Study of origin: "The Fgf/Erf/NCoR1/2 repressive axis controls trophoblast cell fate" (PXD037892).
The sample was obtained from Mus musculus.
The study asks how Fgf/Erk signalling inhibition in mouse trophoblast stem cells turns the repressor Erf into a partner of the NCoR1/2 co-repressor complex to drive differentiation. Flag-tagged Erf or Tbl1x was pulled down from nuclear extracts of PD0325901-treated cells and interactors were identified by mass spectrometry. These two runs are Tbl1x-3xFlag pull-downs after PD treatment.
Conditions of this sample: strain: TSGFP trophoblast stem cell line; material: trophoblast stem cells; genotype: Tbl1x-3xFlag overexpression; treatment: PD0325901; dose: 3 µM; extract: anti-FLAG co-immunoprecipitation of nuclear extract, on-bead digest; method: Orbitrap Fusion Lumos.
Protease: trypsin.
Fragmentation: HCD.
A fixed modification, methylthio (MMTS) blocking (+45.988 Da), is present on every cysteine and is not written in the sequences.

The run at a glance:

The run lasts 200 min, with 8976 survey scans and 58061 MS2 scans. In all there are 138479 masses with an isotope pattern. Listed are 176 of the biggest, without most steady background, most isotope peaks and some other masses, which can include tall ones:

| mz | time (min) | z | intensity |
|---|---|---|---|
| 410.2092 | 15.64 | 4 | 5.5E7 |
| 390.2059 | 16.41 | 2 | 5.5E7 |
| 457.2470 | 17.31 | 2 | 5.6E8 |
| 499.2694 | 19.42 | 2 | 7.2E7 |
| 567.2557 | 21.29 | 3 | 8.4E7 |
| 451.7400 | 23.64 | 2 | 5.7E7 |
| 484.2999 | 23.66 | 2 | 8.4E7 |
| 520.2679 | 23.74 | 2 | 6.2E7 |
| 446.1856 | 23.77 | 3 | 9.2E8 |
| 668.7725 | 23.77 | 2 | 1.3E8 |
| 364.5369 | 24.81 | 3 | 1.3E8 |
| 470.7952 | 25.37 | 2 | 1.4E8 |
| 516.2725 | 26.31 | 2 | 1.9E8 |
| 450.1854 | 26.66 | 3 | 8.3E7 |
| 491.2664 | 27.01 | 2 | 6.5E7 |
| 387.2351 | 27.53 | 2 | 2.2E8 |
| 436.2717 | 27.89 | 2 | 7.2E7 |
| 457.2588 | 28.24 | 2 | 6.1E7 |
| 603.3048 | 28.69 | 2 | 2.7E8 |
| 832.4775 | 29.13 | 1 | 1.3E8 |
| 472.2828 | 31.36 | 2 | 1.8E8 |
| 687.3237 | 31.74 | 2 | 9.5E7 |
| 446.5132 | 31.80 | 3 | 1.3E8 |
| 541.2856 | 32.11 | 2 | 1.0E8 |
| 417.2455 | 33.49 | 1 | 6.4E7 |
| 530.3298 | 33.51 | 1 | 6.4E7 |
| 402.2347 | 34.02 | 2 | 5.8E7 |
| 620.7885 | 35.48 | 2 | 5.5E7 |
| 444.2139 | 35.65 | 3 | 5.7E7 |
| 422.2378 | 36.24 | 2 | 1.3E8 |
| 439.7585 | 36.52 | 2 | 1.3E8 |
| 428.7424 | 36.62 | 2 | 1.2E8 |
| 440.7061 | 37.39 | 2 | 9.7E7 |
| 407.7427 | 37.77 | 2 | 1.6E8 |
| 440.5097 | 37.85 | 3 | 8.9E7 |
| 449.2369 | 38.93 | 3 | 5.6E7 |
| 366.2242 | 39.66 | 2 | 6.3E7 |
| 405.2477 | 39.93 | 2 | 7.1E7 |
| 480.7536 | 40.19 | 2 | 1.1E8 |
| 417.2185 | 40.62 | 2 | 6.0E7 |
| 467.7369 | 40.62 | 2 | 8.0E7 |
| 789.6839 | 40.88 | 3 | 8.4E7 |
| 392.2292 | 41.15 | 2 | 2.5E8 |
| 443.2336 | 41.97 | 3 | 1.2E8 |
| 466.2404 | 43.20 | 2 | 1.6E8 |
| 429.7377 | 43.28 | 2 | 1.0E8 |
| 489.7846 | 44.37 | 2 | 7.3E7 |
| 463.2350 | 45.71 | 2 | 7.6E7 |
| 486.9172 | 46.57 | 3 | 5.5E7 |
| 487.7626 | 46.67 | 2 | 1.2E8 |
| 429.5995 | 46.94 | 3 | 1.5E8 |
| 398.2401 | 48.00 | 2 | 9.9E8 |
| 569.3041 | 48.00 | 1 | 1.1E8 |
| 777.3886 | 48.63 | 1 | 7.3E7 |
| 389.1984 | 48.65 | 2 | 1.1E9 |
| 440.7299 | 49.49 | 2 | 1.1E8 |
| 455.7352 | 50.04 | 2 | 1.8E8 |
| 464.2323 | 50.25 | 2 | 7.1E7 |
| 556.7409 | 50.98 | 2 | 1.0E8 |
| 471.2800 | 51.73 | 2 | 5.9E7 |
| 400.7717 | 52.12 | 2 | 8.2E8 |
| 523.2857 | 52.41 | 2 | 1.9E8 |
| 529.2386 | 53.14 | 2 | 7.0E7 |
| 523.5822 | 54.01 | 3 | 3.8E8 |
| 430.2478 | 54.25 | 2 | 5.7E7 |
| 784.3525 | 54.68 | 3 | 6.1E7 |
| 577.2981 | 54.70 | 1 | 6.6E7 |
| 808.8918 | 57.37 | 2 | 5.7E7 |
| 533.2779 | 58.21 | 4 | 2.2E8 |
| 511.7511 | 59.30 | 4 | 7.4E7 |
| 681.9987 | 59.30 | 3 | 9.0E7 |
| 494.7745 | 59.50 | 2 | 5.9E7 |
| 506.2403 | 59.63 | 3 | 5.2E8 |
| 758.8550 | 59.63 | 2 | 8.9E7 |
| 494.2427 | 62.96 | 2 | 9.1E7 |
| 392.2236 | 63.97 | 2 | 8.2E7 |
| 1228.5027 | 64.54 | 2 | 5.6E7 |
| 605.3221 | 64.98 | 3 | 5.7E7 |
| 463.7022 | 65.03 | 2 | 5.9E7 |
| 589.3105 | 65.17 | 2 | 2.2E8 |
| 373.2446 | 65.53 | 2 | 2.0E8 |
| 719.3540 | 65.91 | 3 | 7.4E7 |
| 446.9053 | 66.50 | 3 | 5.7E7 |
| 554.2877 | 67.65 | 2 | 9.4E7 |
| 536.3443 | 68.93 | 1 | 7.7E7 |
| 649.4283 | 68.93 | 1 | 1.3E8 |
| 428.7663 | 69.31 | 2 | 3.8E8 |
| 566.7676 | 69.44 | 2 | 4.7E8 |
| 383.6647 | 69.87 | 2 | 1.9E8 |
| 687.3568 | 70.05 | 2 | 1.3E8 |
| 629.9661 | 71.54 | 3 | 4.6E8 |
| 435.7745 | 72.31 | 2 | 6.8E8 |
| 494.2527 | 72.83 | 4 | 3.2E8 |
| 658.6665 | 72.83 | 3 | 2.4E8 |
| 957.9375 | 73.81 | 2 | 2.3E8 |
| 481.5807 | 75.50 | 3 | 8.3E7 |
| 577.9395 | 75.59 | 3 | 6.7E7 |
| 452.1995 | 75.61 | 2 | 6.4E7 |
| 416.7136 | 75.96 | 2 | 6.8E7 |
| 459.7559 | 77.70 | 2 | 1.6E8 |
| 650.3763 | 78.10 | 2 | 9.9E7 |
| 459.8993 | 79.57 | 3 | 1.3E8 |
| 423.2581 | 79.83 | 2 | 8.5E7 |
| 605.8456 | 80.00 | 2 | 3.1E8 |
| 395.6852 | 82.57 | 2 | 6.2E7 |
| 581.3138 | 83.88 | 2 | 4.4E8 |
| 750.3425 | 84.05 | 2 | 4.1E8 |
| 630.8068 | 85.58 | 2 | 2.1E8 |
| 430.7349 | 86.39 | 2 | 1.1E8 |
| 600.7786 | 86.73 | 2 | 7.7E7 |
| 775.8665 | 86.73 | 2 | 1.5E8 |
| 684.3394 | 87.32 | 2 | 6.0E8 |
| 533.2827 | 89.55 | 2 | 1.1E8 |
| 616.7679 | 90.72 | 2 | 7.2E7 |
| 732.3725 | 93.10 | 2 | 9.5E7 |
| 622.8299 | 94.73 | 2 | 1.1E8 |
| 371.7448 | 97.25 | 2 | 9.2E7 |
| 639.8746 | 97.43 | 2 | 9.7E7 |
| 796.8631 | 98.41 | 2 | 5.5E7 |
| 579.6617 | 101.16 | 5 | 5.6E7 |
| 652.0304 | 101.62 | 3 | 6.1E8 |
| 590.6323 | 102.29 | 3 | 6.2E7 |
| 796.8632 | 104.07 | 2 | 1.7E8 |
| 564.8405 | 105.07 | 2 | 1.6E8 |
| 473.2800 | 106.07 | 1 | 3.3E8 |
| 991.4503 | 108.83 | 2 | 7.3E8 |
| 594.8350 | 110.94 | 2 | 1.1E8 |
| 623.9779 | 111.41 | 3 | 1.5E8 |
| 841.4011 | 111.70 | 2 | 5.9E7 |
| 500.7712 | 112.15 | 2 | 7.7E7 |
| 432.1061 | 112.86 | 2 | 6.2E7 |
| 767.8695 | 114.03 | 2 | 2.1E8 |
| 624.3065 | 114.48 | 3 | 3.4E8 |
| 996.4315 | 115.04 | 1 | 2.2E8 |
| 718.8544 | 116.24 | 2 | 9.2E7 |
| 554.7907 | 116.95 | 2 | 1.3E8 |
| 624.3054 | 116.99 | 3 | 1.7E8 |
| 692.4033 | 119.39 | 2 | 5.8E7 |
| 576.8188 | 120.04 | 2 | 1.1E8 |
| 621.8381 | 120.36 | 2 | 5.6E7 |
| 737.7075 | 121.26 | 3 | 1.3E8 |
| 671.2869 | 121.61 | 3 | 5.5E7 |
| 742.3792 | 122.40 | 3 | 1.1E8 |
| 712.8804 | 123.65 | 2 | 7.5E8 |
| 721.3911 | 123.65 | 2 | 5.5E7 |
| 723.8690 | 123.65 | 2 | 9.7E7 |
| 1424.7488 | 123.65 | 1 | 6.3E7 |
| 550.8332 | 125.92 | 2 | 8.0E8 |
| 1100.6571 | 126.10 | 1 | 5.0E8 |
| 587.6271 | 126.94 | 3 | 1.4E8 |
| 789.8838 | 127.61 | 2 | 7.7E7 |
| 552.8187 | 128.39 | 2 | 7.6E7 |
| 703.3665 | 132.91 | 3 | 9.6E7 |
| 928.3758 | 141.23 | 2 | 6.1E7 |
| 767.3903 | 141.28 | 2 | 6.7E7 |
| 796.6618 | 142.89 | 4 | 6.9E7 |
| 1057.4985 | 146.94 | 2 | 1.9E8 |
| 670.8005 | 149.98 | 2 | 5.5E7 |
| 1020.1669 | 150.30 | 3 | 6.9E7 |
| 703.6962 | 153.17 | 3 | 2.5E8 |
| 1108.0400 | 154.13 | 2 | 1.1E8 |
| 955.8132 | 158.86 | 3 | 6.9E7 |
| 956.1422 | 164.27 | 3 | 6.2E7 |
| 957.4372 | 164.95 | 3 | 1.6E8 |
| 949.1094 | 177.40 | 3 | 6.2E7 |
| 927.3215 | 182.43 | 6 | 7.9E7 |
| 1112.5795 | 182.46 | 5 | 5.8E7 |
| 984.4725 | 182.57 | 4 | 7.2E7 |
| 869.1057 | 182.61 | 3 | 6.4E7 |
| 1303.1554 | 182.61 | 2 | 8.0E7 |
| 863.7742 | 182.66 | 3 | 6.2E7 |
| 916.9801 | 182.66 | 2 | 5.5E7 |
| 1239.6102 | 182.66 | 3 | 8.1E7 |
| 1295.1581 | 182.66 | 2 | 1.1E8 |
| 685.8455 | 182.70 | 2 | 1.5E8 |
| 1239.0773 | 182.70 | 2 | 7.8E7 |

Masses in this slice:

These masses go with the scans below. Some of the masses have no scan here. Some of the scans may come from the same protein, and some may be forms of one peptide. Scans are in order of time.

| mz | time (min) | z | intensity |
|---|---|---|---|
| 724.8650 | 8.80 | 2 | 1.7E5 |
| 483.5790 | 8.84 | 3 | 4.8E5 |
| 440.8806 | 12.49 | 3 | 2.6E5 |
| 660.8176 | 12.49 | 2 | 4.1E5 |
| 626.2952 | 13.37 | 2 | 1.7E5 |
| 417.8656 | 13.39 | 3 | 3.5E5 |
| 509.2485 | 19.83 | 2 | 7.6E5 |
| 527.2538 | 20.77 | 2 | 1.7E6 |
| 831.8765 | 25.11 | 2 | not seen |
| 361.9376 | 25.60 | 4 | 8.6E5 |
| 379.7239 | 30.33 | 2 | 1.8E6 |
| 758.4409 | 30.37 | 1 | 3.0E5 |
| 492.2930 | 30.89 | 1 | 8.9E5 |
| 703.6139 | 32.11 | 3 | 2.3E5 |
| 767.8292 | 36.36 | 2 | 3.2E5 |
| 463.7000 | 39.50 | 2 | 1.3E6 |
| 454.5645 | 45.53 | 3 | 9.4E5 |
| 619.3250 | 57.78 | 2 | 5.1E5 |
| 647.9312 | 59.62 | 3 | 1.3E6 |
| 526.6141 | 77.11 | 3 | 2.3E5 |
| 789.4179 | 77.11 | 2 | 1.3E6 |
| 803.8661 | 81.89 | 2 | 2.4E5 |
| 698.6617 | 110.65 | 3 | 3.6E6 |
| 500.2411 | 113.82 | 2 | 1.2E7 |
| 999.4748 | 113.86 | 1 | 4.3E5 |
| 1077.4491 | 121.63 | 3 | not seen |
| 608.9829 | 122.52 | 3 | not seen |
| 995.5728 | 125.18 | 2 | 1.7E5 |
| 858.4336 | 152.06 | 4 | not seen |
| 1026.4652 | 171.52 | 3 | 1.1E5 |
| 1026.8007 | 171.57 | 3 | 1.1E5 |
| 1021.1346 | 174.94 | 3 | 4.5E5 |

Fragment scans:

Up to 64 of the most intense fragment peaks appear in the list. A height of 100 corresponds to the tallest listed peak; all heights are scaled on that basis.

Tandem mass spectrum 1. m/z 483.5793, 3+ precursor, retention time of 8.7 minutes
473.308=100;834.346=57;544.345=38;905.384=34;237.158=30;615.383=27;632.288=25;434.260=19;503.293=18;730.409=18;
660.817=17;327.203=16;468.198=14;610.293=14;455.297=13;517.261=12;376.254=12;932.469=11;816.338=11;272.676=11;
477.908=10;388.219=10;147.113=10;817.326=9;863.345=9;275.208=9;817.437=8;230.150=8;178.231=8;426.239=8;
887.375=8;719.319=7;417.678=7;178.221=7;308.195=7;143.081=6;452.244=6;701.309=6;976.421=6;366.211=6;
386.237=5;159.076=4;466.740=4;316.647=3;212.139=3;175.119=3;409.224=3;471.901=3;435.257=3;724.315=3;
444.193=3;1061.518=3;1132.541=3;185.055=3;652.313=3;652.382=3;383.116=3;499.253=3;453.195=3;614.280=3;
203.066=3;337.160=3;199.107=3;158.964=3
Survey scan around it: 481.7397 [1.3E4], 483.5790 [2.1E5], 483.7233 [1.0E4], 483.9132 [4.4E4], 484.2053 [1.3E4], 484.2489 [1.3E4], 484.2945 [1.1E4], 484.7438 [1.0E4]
Proposed peptides:
#1 KTSAEDSDAAPTKK, 99%
Peak identities: y4 473.308, b8 834.346, y5 544.345, b9 905.384, y4^2+ 237.158, y6 615.383, b6 632.288, y7 730.409, y13^2+ 660.817, internal PTK 327.203, y12^2+ 610.293, y4-18 455.297, b5 517.261, y3 376.254, y9 932.469, b8-18 816.338, y5^2+ 272.676, p-17^3+ 477.908, b4 388.219, y1 147.113, b8-17 817.326, y2 275.208, y8 817.437, b2 230.150, b9-18 887.375, b7 719.319, b8^2+ 417.678, y6^2+ 308.195, internal AA 143.081, b7-18 701.309, b10 976.421, internal SA 159.076, y9^2+ 466.740, b6^2+ 316.647, b2-18 212.139, y8^2+ 409.224, b9-18^2+ 444.193, y10 1061.518, y11 1132.541, internal DS-18 185.055, b5-18 499.253, b9^2+ 453.195, b6-18 614.280, internal DS 203.066, internal PT 199.107

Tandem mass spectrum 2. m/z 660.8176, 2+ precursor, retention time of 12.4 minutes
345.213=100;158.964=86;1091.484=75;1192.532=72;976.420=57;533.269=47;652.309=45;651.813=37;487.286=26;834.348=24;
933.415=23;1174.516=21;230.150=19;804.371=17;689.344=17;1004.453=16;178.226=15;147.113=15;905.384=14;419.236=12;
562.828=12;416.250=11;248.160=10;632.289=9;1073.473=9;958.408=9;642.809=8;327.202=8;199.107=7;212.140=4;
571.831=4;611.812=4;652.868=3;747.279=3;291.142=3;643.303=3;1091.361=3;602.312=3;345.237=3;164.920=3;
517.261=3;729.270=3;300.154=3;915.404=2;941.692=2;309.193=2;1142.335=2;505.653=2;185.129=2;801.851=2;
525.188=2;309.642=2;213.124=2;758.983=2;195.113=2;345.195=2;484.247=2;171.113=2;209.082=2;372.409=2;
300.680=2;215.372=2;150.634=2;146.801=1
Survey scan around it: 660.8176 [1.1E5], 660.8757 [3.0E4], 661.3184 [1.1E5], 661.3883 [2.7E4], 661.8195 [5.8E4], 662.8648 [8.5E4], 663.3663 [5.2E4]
Relative to scan 1, the neutral mass is about 128.10 Da lighter. Shared peaks include scan 1's b2, b5, b6, b8, b9, b10 and y1. Shifted by that mass: scan 1's y3 to 248.160 (y2 here), y4 to 345.213 (y3 here), y5 to 416.250 (y4 here), y6 to 487.286 (y5 here), y7 to 602.312 (y6 here).
Proposed peptides:
#1 KTSAEDSDAAPTK, 99%
Peak identities: y3 345.213, y11 1091.484, y12 1192.532, b10 976.420, p-17^2+ 652.309, p-18^2+ 651.813, y5 487.286, b8 834.348, y9 933.415, b12 1174.516, b2 230.150, y8 804.371, y7 689.344, y10 1004.453, y1 147.113, b9 905.384, y4 416.250, y2 248.160, b6 632.289, b11 1073.473, b10-18 958.408, y3-18 327.202, internal PT 199.107, b2-18 212.140, y6 602.312, b5 517.261, b3-17 300.154, y9-18 915.404, b2-17 213.124, internal PT-28 171.113

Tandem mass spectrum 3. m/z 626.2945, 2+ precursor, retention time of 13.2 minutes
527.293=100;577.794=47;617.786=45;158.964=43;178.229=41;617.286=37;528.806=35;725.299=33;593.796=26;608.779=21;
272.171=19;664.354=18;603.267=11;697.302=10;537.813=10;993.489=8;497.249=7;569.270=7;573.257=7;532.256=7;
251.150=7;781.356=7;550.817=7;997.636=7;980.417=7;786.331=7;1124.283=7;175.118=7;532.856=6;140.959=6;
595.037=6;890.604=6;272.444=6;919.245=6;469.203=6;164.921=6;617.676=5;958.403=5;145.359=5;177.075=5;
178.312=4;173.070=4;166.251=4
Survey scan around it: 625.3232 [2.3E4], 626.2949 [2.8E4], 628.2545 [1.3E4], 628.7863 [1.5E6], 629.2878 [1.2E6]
Proposed peptides:
#1 GGGSGGTNHPSAPR, 90%
Peak identities: y5 527.293, p-17^2+ 617.786, p-18^2+ 617.286, b9 725.299, y2 272.171, y6 664.354, a9 697.302, y10 993.489, y10^2+ 497.249, y12^2+ 569.270, y11-17^2+ 532.256, b12 980.417, y1 175.118

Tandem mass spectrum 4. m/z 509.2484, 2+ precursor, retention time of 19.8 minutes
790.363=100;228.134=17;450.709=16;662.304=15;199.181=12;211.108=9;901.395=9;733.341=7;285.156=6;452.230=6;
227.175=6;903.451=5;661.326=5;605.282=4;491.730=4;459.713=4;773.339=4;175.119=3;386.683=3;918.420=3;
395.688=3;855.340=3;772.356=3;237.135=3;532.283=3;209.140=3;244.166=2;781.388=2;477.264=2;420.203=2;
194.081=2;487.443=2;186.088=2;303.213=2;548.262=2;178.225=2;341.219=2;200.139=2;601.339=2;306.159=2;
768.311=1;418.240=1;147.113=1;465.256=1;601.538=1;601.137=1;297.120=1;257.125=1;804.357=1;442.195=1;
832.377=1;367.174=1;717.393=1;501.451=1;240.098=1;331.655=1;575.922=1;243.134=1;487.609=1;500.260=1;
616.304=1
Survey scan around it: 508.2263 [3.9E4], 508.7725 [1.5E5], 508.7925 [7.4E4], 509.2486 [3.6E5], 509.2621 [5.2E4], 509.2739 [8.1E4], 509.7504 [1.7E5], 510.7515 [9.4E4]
Proposed peptides:
#1 VQGAGGQNMR, 99%
Peak identities: y8 790.363, b2 228.134, y6 662.304, b2-17 211.108, y9-17 901.395, y7 733.341, b3 285.156, b6-18 452.230, y5 605.282, y9^2+ 459.713, y8-17 773.339, y1 175.119, y9 918.420, y8^2+ 395.688, y3 420.203, internal QG 186.088, y4 548.262, a2 200.139, y2 306.159, internal QGA 257.125, y7^2+ 367.174, y6^2+ 331.655

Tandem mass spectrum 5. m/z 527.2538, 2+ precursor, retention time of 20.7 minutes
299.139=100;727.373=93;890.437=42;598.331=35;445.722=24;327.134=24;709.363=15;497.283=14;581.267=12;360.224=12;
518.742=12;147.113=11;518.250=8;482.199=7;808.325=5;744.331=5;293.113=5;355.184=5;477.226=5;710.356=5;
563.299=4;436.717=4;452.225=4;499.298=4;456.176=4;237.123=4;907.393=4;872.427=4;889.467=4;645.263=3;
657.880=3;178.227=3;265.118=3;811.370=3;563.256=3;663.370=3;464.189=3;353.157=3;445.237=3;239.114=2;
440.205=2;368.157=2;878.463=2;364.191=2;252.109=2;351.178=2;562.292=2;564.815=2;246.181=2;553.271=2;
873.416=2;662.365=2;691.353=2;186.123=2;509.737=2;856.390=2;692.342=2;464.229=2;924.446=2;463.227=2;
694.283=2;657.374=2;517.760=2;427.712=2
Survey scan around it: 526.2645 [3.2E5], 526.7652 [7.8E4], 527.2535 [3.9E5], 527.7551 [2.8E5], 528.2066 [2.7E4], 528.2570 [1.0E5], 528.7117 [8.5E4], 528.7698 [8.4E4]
Proposed peptides:
#1 YYETHNVK, 99%
Peak identities: a2 299.139, y6 727.373, y7 890.437, y5 598.331, y7^2+ 445.722, b2 327.134, y6-18 709.363, y4 497.283, y3 360.224, p-17^2+ 518.742, y1 147.113, p-18^2+ 518.250, internal ETHN 482.199, b6 808.325, internal YE 293.113, y6-18^2+ 355.184, y7-18^2+ 436.717, internal THNV 452.225, b3 456.176, b7 907.393, y7-18 872.427, internal YE-28 265.118, internal THN 353.157, internal TH 239.114, internal ETH 368.157, y6^2+ 364.191, internal HN 252.109, internal HNV 351.178, y2 246.181, y7-17 873.416, b5 694.283

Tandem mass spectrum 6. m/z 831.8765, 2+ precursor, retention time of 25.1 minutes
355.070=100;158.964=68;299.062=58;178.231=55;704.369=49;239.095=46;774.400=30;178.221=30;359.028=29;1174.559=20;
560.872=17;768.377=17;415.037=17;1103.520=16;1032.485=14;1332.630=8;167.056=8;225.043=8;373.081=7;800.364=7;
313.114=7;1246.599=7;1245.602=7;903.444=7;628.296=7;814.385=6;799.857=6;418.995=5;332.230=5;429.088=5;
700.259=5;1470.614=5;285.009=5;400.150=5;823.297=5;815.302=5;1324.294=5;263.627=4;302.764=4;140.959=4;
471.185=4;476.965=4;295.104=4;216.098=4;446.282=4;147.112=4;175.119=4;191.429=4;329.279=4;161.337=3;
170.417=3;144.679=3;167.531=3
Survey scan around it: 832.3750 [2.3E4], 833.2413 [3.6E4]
Proposed peptides:
#1 DSQSAAAEEPETDGKK, 99%
Peak identities: y7 774.400, y11 1174.559, y10 1103.520, y9 1032.485, y13 1332.630, b3-18 313.114, y12 M+1 1246.599, y12 1245.602, y8 903.444, y3 332.230, b4-18 400.150, b5-18 471.185, y1 147.112

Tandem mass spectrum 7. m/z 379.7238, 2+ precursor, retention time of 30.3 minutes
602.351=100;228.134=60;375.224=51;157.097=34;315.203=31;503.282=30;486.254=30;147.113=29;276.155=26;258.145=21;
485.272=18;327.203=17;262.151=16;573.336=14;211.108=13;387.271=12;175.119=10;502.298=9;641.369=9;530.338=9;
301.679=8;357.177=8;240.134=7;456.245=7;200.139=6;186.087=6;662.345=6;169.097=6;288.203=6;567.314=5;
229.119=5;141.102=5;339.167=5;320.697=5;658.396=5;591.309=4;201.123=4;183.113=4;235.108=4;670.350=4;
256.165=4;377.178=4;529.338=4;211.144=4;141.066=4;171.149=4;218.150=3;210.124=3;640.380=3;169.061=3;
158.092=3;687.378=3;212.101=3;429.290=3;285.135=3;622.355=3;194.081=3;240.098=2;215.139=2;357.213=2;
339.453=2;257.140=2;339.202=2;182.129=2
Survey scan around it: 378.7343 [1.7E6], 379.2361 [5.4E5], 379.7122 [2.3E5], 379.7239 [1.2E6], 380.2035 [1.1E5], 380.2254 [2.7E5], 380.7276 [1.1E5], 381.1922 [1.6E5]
Proposed peptides:
#1 GVVQVEK, 99%
Peak identities: y5 602.351, internal VQ 228.134, y3 375.224, b2 157.097, y4 503.282, y4-17 486.254, y1 147.113, y2 276.155, y2-18 258.145, y4-18 485.272, internal VVQ 327.203, internal VE-18 211.108, y5^2+ 301.679, internal QVE 357.177, internal VQVE 456.245, internal VQ-28 200.139, internal VE 229.119, internal QVE-18 339.167, internal VE-28 201.123, b3 256.165, y3-18 357.213

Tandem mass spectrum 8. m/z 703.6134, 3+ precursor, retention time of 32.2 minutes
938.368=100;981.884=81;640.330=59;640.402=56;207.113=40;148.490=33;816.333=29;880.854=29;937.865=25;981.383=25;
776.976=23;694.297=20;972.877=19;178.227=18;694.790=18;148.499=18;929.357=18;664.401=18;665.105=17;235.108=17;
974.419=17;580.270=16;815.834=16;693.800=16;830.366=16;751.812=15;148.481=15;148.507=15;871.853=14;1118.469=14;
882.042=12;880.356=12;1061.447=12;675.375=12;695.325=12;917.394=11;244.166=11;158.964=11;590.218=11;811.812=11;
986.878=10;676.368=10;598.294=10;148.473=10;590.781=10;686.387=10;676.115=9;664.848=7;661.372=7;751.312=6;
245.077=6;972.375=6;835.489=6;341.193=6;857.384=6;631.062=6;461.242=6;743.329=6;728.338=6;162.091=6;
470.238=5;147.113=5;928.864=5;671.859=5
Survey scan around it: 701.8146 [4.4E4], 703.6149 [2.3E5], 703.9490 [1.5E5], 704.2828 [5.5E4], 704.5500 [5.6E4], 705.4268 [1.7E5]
Proposed peptides:
#1 FSDEEDGRDSDEEGAEGHK, 99%
Peak identities: a2 207.113, y15^2+ M+1 816.333, y17^2+ 937.865, y18^2+ 981.383, y13^2+ M+1 694.297, y17-17^2+ 929.357, b2 235.108, y15^2+ 815.834, y13^2+ 693.800, y16^2+ 880.356, y6 598.294, y14^2+ 751.312, y18-18^2+ 972.375, y3 341.193, y4 470.238, y1 147.113, y17-18^2+ 928.864

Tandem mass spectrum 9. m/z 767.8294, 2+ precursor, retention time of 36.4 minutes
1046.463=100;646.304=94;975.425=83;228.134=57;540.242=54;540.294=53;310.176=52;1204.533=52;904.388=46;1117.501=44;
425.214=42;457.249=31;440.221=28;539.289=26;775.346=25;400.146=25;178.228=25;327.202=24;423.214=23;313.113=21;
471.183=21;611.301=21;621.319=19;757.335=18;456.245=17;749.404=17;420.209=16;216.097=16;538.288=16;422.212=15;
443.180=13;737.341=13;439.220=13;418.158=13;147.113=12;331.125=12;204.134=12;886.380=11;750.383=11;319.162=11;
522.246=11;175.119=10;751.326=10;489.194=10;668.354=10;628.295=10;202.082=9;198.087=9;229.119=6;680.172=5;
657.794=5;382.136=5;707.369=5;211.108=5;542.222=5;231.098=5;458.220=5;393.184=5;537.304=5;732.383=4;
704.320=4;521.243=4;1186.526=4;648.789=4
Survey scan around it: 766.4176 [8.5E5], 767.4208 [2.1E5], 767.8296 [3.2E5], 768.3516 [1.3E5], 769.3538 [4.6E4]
Relative to scan 6, the neutral mass is about 128.09 Da lighter. Shared peaks include that scan's y1. Shifted by that mass: that scan's y3 to 204.134 (y2 here), y7 to 646.304 (y6 here), y8 to 775.346 (y7 here), y9 to 904.388 (y8 here), y10 to 975.425 (y9 here).
Proposed peptides:
#1 DSQSAAAEEPETDGK, 99%
Peak identities: y10 1046.463, y6 646.304, y9 975.425, y12 1204.533, y8 904.388, y11 1117.501, y7 775.346, b4-18 400.146, b3-18 313.113, b5-18 471.183, y7-18 757.335, y4 420.209, internal SQ 216.097, internal PETD 443.180, b4 418.158, y1 147.113, b3 331.125, y2 204.134, y8-18 886.380, y3 319.162, b5 489.194, y6-18 628.295, internal SQ-18 198.087, y13-18^2+ 657.794, b6-18 542.222, internal ET 231.098, y12-18 1186.526

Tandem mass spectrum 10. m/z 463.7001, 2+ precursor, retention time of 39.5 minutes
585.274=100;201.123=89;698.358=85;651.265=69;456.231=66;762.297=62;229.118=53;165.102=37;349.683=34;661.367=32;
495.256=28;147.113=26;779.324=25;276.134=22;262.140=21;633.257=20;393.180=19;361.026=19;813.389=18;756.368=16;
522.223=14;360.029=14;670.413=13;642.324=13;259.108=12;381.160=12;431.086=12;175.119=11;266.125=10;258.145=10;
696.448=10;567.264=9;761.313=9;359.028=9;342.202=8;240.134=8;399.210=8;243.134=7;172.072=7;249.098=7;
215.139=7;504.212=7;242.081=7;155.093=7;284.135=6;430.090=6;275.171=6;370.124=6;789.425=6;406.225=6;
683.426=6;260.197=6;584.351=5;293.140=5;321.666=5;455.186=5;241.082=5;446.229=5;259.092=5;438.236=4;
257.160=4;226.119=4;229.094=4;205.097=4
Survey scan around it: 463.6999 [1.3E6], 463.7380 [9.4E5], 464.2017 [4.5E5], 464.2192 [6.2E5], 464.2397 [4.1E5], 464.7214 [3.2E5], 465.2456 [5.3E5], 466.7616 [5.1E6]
Proposed peptides:
#1 FQEEMDK, 99%
Peak identities: y5 651.265, y6-17 762.297, y1 147.113, y6 779.324, b2 276.134, y2 262.140, y5-18 633.257, y3 393.180, y4 522.223, b2-17 259.108, y6-18^2+ 381.160, y6-18 761.313, y4-18 504.212, p-17^2+ 455.186
Apparently also in the isolation window: GGGGGFGYQK/2 at m/z 464.22, with b3 172.072, b4 229.094, y2 275.171, y3 438.236, y4 495.256, y5 642.324, y7 756.368, y8 813.389

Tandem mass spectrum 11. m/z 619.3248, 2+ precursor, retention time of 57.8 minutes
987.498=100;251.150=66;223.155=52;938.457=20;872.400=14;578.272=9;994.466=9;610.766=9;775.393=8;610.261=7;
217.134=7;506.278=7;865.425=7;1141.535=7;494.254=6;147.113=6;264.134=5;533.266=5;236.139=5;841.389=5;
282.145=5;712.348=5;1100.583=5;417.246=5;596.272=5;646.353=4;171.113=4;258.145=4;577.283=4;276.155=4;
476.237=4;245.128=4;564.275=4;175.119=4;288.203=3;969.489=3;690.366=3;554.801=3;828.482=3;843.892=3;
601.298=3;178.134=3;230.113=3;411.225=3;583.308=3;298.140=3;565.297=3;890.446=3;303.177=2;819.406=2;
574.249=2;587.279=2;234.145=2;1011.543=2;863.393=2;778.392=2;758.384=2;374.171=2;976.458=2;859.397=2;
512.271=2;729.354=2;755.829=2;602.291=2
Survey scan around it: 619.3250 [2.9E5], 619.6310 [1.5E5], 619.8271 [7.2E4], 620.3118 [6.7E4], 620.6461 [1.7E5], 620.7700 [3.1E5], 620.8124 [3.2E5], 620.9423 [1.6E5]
Proposed peptides:
#1 HLPAELTAEEK, 99%
Peak identities: y9 987.498, b2 251.150, a2 223.155, y9^2+ 494.254, y1 147.113, y10 1100.583, y2-18 258.145, y5 577.283, y2 276.155, y4 476.237, y9-18 969.489, y6 690.366, internal LPAE 411.225, internal PAELTA 583.308, internal PAE 298.140, y8 890.446, y7 819.406, internal PAELT 512.271

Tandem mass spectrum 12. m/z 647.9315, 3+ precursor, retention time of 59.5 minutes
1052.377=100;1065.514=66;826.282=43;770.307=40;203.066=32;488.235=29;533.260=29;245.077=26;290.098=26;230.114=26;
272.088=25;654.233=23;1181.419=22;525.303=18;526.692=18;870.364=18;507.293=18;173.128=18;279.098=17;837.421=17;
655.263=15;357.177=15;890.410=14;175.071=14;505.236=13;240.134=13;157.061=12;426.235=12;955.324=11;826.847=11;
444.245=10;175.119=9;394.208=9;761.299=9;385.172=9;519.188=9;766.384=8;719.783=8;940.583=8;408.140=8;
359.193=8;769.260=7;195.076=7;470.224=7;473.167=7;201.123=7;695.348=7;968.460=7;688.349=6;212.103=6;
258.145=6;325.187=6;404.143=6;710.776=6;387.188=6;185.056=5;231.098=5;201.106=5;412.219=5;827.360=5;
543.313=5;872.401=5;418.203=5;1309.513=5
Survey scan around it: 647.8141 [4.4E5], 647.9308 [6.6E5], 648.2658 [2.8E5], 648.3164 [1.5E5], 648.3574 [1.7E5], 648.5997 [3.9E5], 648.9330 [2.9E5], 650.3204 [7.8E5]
Proposed peptides:
#1 SDSITEKEPEGDCSQDR, 99%
Peak identities: y9 1052.377, y7 826.282, y13^2+ 770.307, b2 203.066, internal TEKE 488.235, b3 290.098, b3-18 272.088, y5 654.233, y10 1181.419, y9^2+ 526.692, y15^2+ 870.364, internal SI-28 173.128, y11^2+ 655.263, b8 890.410, a2 175.071, y4 505.236, internal EK-18 240.134, y8 955.324, y14^2+ 826.847, y1 175.119, y13-18^2+ 761.299, b4-18 385.172, y12^2+ 719.783, internal TEK 359.193, y6 769.260, internal SI 201.123, internal EK 258.145, internal EKE 387.188, b2-18 185.056, internal TE 231.098, b8-18 872.401, y3 418.203, y11 1309.513
Apparently also in the isolation window: TQPMAAQAASYR/2 at m/z 647.81, with b2 230.114, y6 695.348, y7 766.384, y8 837.421, y9 968.460, y10 1065.514

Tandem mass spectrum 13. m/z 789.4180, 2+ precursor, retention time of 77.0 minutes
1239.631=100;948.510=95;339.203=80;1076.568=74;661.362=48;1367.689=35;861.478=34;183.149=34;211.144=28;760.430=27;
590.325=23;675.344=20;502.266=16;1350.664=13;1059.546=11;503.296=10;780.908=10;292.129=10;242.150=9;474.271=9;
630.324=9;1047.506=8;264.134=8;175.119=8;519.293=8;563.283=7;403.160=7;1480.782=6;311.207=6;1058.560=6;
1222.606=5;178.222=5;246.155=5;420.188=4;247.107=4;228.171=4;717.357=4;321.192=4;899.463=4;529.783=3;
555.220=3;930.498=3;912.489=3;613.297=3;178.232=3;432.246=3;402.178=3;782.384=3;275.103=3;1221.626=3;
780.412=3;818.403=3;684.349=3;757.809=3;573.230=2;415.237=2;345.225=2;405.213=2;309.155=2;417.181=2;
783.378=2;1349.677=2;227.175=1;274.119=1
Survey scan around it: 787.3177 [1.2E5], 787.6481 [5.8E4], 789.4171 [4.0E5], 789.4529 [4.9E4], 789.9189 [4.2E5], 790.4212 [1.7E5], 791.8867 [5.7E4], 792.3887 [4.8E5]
Proposed peptides:
#1 PLQYQSTVASGTVAR, 99%
Peak identities: y12 1239.631, y10 948.510, b3 339.203, y11 1076.568, y7 661.362, y13 1367.689, y9 861.478, a2 183.149, b2 211.144, y8 760.430, y6 590.325, y13-18^2+ 675.344, b4 502.266, y13-17 1350.664, y11-17 1059.546, y5 503.296, p-17^2+ 780.908, internal QY 292.129, internal LQ 242.150, a4 474.271, b5 630.324, internal QY-28 264.134, y1 175.119, y14 1480.782, a3 311.207, y11-18 1058.560, y12-17 1222.606, y2 246.155, internal QYQ 420.188, b6 717.357, b3-18 321.192, b8-18 899.463, y11-18^2+ 529.783, y10-18 930.498, b5-17 613.297, y12-18 1221.626, p-18^2+ 780.412, b7 818.403, y13^2+ 684.349, y3 345.225, internal LQY 405.213, y13-18 1349.677

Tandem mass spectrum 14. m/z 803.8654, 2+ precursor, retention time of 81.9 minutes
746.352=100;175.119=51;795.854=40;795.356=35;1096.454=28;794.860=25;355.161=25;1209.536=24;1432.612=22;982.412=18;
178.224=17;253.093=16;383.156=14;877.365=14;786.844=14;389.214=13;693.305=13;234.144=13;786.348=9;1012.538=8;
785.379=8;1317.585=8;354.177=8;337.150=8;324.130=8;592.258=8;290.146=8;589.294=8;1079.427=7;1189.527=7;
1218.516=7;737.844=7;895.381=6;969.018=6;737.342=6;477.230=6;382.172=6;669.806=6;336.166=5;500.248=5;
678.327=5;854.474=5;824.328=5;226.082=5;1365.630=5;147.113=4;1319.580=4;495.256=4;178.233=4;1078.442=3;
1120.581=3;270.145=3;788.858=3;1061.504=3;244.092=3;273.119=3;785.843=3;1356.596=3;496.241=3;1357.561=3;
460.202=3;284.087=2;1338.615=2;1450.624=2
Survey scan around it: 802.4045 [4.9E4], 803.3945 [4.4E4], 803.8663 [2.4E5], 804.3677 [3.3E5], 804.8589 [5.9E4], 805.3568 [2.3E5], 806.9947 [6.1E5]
Proposed peptides: unassigned

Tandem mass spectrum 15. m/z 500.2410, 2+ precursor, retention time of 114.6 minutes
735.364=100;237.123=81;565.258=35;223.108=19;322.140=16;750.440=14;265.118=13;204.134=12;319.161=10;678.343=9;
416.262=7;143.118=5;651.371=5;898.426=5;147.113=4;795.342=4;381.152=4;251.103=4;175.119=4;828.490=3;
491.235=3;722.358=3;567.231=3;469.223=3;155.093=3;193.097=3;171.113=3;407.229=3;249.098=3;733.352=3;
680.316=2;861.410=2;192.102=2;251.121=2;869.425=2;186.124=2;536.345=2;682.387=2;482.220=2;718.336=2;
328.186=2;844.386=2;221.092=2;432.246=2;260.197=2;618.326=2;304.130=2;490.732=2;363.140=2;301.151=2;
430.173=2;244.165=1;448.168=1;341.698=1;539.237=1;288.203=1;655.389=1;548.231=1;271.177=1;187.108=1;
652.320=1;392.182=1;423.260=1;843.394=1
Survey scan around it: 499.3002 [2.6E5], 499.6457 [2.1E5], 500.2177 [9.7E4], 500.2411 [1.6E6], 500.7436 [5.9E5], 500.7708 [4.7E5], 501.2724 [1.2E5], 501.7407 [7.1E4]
Proposed peptides:
#1 TYGICGAIR, 99%
Peak identities: y7 735.364, a2 237.123, y5 565.258, b3 322.140, b2 265.118, y6 678.343, y4 416.262, internal GI-28 143.118, y8 898.426, y1 175.119, p-18^2+ 491.235, internal YG-28 193.097, internal GI 171.113, y7-17 718.336, internal YG 221.092, b3-18 304.130, y2 288.203, y5-17 548.231, y2-17 271.177

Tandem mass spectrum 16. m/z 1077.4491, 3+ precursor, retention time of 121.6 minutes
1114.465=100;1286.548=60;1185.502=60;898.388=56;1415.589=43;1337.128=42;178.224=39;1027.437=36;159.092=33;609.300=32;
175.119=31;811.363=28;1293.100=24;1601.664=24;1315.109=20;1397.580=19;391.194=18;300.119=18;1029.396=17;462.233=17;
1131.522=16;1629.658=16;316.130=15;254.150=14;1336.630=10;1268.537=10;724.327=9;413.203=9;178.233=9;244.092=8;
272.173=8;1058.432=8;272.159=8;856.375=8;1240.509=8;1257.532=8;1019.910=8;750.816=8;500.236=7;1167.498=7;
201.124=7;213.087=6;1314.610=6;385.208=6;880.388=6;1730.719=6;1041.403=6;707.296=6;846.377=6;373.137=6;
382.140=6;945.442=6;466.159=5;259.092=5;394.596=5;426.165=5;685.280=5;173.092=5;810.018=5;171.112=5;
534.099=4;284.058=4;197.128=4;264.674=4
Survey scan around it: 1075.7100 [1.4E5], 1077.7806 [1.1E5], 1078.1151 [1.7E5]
Proposed peptides:
#1 SPDLSNQNSDQANEEWETASESSDFASER, 99%
Peak identities: y10 1114.465, y12 1286.548, y11 1185.502, y8 898.388, y13 1415.589, y9 1027.437, imm(W) 159.092, y5 609.300, y1 175.119, y7 811.363, y14 1601.664, y13-18 1397.580, y3 391.194, b3 300.119, y4 462.233, b15 1629.658, internal EW 316.130, y12-18 1268.537, y6 724.327, b4 413.203, internal DQ 244.092, b10 1058.432, b8 856.375, b12-17 1240.509, b12 1257.532, b5 500.236, y11-18 1167.498, internal LS 201.124, internal PD 213.087, a4 385.208, y8-18 880.388, y15 1730.719, b10-17 1041.403, y6-17 707.296, internal NEE 373.137, internal EE 259.092, internal TA 173.092

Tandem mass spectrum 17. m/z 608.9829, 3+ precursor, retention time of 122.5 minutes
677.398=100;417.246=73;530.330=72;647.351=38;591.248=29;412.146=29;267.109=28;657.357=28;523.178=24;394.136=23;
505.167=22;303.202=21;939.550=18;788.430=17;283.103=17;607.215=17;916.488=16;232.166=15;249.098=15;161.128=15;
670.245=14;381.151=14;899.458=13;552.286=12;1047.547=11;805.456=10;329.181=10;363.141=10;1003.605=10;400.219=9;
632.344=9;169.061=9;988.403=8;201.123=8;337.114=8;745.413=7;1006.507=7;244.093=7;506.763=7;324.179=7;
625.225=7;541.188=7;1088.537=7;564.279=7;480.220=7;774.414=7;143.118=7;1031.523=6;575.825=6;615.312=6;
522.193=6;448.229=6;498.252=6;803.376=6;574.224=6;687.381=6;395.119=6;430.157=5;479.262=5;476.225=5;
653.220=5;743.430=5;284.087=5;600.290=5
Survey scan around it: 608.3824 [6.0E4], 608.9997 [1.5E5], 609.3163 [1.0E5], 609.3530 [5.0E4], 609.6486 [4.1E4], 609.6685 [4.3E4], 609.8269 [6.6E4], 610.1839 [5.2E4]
Proposed peptides:
#1 KIEFNISTNMPAAFNK, 90%
Peak identities: y6 647.351, b9 1047.547, b5 632.344, y6^2+ 324.179, b5-17 615.312, y4 479.262

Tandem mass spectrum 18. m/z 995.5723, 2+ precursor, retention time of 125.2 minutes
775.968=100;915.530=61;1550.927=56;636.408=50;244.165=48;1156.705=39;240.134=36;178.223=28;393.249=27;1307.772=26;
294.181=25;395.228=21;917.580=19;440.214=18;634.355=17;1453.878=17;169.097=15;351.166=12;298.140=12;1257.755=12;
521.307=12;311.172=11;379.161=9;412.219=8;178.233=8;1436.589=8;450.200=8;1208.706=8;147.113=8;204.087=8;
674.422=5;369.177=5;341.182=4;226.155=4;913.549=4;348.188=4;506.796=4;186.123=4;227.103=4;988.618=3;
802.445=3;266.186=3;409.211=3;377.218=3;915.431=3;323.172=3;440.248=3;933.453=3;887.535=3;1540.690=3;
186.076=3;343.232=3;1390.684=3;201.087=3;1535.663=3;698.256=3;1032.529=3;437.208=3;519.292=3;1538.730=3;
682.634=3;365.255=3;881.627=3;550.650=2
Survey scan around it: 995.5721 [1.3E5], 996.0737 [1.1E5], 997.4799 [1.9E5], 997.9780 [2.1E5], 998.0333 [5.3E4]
Proposed peptides:
#1 AEPAAPPVTPAAPALPPVVPK, 99%
Peak identities: y16^2+ 775.968, y16 1550.927, y6 636.408, y2 244.165, y12 1156.705, internal PAA 240.134, internal PPVV 393.249, internal PPV 294.181, internal PPVT 395.228, y9 917.580, b5 440.214, y15 1453.878, internal PA 169.097, b4-18 351.166, b3 298.140, y13 1257.755, internal PAAPAL 521.307, internal AAPA 311.172, a5 412.219, y1 147.113, b4 369.177, a4 341.182, y2-18 226.155, internal EP 227.103, y10 988.618, y3 343.232, b2 201.087

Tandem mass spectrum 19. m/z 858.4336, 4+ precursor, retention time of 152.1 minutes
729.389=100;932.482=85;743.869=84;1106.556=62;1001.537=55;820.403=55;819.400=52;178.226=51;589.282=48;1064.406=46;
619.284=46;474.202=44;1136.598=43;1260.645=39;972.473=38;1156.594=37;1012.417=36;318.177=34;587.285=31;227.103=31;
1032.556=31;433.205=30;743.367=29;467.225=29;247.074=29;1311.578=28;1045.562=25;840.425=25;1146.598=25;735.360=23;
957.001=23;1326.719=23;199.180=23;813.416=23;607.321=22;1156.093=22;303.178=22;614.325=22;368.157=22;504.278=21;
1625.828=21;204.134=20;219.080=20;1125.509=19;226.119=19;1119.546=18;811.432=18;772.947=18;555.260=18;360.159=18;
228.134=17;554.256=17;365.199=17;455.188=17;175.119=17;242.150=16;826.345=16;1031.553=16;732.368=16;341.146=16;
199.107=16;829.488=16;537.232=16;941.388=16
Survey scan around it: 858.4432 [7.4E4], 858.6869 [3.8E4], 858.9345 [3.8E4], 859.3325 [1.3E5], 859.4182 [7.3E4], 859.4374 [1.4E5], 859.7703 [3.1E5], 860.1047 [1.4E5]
Proposed peptides:
#1 DMLNIPSSASHSLHPVLLPSDVFDQPQSVGNK with an M+1 precursor, 90%
Peak identities: y7 729.389, b21^2+ 1106.556, b4 474.202, y9 972.473, b22^2+ M+1 1156.594, y3 318.177, b5 587.285, b2 247.074, y8-17 840.425, b18^2+ 957.001, b22^2+ 1156.093, y6-18 614.325, y5 504.278, a2 219.080, y10 1119.546, b3 360.159, y7^2+ 365.199, internal DQP 341.146

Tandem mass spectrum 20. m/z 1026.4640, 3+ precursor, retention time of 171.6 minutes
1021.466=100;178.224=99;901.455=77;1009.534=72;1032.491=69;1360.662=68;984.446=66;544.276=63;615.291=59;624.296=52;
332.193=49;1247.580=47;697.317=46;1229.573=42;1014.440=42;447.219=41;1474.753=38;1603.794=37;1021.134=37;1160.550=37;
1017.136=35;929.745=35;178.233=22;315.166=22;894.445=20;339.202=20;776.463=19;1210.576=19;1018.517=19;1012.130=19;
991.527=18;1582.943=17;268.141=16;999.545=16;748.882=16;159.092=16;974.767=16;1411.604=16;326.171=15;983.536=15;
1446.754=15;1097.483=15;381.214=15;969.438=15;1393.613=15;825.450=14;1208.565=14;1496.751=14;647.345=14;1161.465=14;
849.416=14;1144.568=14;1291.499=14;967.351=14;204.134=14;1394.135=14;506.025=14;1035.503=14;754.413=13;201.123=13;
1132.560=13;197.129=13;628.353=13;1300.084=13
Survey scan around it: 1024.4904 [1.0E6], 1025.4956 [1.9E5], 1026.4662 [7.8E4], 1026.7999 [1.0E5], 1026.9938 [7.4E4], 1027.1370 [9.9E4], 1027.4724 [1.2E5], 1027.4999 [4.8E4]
Proposed peptides:
#1 RPNLFASDMQSLLENAEM(ox)STESYDQGK, 99%
Peak identities: b8 901.455, b9 1032.491, b12 1360.662, b11-18^2+ 615.291, b11^2+ 624.296, y3 332.193, b11 1247.580, y6 697.317, b11-18 1229.573, y9 1014.440, y4 447.219, b10 1160.550, y3-17 315.166, b16^2+ 894.445, y13-64 1411.604, y10 1161.465, y2 204.134, a10 1132.560, b5 628.353

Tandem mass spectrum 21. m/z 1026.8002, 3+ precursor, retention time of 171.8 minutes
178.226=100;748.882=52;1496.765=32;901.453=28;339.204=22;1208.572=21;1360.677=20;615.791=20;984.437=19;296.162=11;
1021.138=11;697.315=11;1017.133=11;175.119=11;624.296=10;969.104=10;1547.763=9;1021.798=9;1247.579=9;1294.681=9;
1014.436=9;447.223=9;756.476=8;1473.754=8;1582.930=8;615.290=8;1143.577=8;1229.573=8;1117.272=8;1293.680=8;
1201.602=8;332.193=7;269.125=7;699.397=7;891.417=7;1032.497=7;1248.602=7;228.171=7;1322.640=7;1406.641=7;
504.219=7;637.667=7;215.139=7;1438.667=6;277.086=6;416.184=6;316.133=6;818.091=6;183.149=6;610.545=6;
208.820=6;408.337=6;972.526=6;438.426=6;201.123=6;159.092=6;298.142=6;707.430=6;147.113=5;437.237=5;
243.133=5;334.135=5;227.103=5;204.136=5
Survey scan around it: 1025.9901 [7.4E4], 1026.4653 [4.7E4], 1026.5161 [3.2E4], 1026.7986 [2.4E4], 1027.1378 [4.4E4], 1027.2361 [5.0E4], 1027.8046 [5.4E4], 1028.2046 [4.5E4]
Proposed peptides:
#1 RPNLFASDMQSLLENAEM(ox)STESYDQGK with an M+1 precursor, 90%
Peak identities: b8 901.453, b12 1360.677, b11-17^2+ 615.791, y6 697.315, b11^2+ 624.296, b11 1247.579, y9 1014.436, y4 447.223, b13 1473.754, b11-18^2+ 615.290, b11-18 1229.573, y3 332.193, b6 699.397, b9 1032.497, y1 147.113, y2 204.136

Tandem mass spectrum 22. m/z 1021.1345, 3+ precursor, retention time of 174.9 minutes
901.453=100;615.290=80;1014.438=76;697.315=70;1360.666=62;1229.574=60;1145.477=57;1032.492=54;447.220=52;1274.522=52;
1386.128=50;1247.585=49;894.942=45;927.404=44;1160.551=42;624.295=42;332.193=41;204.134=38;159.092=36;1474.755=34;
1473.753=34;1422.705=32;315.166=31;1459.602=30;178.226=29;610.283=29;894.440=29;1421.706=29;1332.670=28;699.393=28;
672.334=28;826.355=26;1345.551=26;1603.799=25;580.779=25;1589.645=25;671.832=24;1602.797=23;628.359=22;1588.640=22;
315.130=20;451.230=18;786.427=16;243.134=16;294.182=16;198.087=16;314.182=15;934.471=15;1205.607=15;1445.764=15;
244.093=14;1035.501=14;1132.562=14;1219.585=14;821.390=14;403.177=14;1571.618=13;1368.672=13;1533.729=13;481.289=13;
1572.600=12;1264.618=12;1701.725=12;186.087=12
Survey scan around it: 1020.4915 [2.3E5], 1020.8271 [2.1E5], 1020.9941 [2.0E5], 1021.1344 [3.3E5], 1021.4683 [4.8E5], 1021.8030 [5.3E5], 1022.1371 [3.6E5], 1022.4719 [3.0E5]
Relative to scan 20, this peptide measures about 15.99 Da lighter. Recurring here: scan 20's b11^2+, b12, b16^2+, y2, y3, y4, y6 and y9. Moved by the same mass: scan 20's y10 to 1145.477.
Proposed peptides:
#1 RPNLFASDMQSLLENAEMSTESYDQGK, 99%
Peak identities: b8 901.453, b11-18^2+ 615.290, y9 1014.438, y6 697.315, b12 1360.666, b11-18 1229.574, y10 1145.477, b9 1032.492, y4 447.220, y11 1274.522, b11 1247.585, b16^2+ M+1 894.942, y8 927.404, b10 1160.551, b11^2+ 624.295, y3 332.193, y2 204.134, b13 M+1 1474.755, b13 1473.753, y3-17 315.166, y13 1459.602, y5 610.283, b16^2+ 894.440, a12 1332.670, b6 699.393, b12-18^2+ M+1 672.334, y7 826.355, y12 1345.551, b14 M+1 1603.799, b10^2+ 580.779, y14 M+1 1589.645, b12-18^2+ 671.832, b14 1602.797, b5 628.359, y14 1588.640, internal ENA 315.130, b8^2+ 451.230, b7 786.427, internal LE 243.134, y3-18 314.182, a13 1445.764, internal EN 244.093, a10 1132.562, a11 1219.585, y14-17 1571.618, b4 481.289, y15 1701.725, internal NA 186.087

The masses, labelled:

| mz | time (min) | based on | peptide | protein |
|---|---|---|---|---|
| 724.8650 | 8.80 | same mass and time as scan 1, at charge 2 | KTSAEDSDAAPTKK | Gnl2 |
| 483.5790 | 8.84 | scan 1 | KTSAEDSDAAPTKK | Gnl2 |
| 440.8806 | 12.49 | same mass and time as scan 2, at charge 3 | KTSAEDSDAAPTK | Gnl2 |
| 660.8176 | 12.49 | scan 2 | KTSAEDSDAAPTK | Gnl2 |
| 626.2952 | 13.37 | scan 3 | GGGSGGTNHPSAPR | Prrc2a |
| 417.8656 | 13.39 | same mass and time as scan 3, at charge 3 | GGGSGGTNHPSAPR | Prrc2a |
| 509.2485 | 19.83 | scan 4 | VQGAGGQNMR | Gnl2 |
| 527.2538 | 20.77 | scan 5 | YYETHNVK | Gnl2 |
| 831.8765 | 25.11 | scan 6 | DSQSAAAEEPETDGKK | Prrc2a |
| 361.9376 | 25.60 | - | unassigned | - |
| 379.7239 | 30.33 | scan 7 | GVVQVEK | Gnl2 |
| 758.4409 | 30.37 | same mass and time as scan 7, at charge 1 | GVVQVEK | Gnl2 |
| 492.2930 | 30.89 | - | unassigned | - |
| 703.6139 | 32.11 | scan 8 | FSDEEDGRDSDEEGAEGHK | Prrc2a |
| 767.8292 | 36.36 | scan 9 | DSQSAAAEEPETDGK | Prrc2a |
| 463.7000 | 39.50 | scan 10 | FQEEMDK | Gnl2 |
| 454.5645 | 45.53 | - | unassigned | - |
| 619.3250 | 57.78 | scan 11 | HLPAELTAEEK | Rnpc3 |
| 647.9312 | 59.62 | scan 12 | SDSITEKEPEGDCSQDR | Gnl2 |
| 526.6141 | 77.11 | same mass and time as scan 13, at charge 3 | PLQYQSTVASGTVAR | Gnl2 |
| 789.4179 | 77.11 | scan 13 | PLQYQSTVASGTVAR | Gnl2 |
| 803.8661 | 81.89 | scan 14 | unassigned | - |
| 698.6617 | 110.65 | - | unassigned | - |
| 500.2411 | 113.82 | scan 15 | TYGICGAIR | Rps21 |
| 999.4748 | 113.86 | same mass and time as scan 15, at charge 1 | TYGICGAIR | Rps21 |
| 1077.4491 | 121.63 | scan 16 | SPDLSNQNSDQANEEWETASESSDFASER | Prrc2a |
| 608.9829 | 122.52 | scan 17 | KIEFNISTNMPAAFNK | Rnpc3 |
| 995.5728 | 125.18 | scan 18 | AEPAAPPVTPAAPALPPVVPK | Prrc2a |
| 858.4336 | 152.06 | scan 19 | DMLNIPSSASHSLHPVLLPSDVFDQPQSVGNK with an M+1 precursor | Rnpc3 |
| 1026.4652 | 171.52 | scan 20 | RPNLFASDMQSLLENAEM(ox)STESYDQGK | Gnl2 |
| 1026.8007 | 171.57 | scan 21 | RPNLFASDMQSLLENAEM(ox)STESYDQGK with an M+1 precursor | Gnl2 |
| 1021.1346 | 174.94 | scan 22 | RPNLFASDMQSLLENAEMSTESYDQGK | Gnl2 |

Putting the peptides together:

- Scans 1, 2, 4, 5, 7, 10, 12, 13, 20, 21 and 22: 9 peptides of Nucleolar GTP-binding protein 2 (Gnl2, Q99LH1). These scans cover residues 24-33, 59-73, 95-101, 152-178, 380-386, 502-518, 641-654 and 695-702 of its 728 residues.
- Scans 3, 6, 8, 9, 16 and 18: 6 peptides of Protein PRRC2A (Prrc2a, Q7TSC1). These scans cover residues 341-375, 504-524, 1065-1078 and 1302-1330 of its 2158 residues.
- Scans 11, 17 and 19: 3 peptides of RNA-binding region-containing protein 3 (Rnpc3, Q3UZ01). These scans cover residues 33-43 and 287-334 of its 514 residues.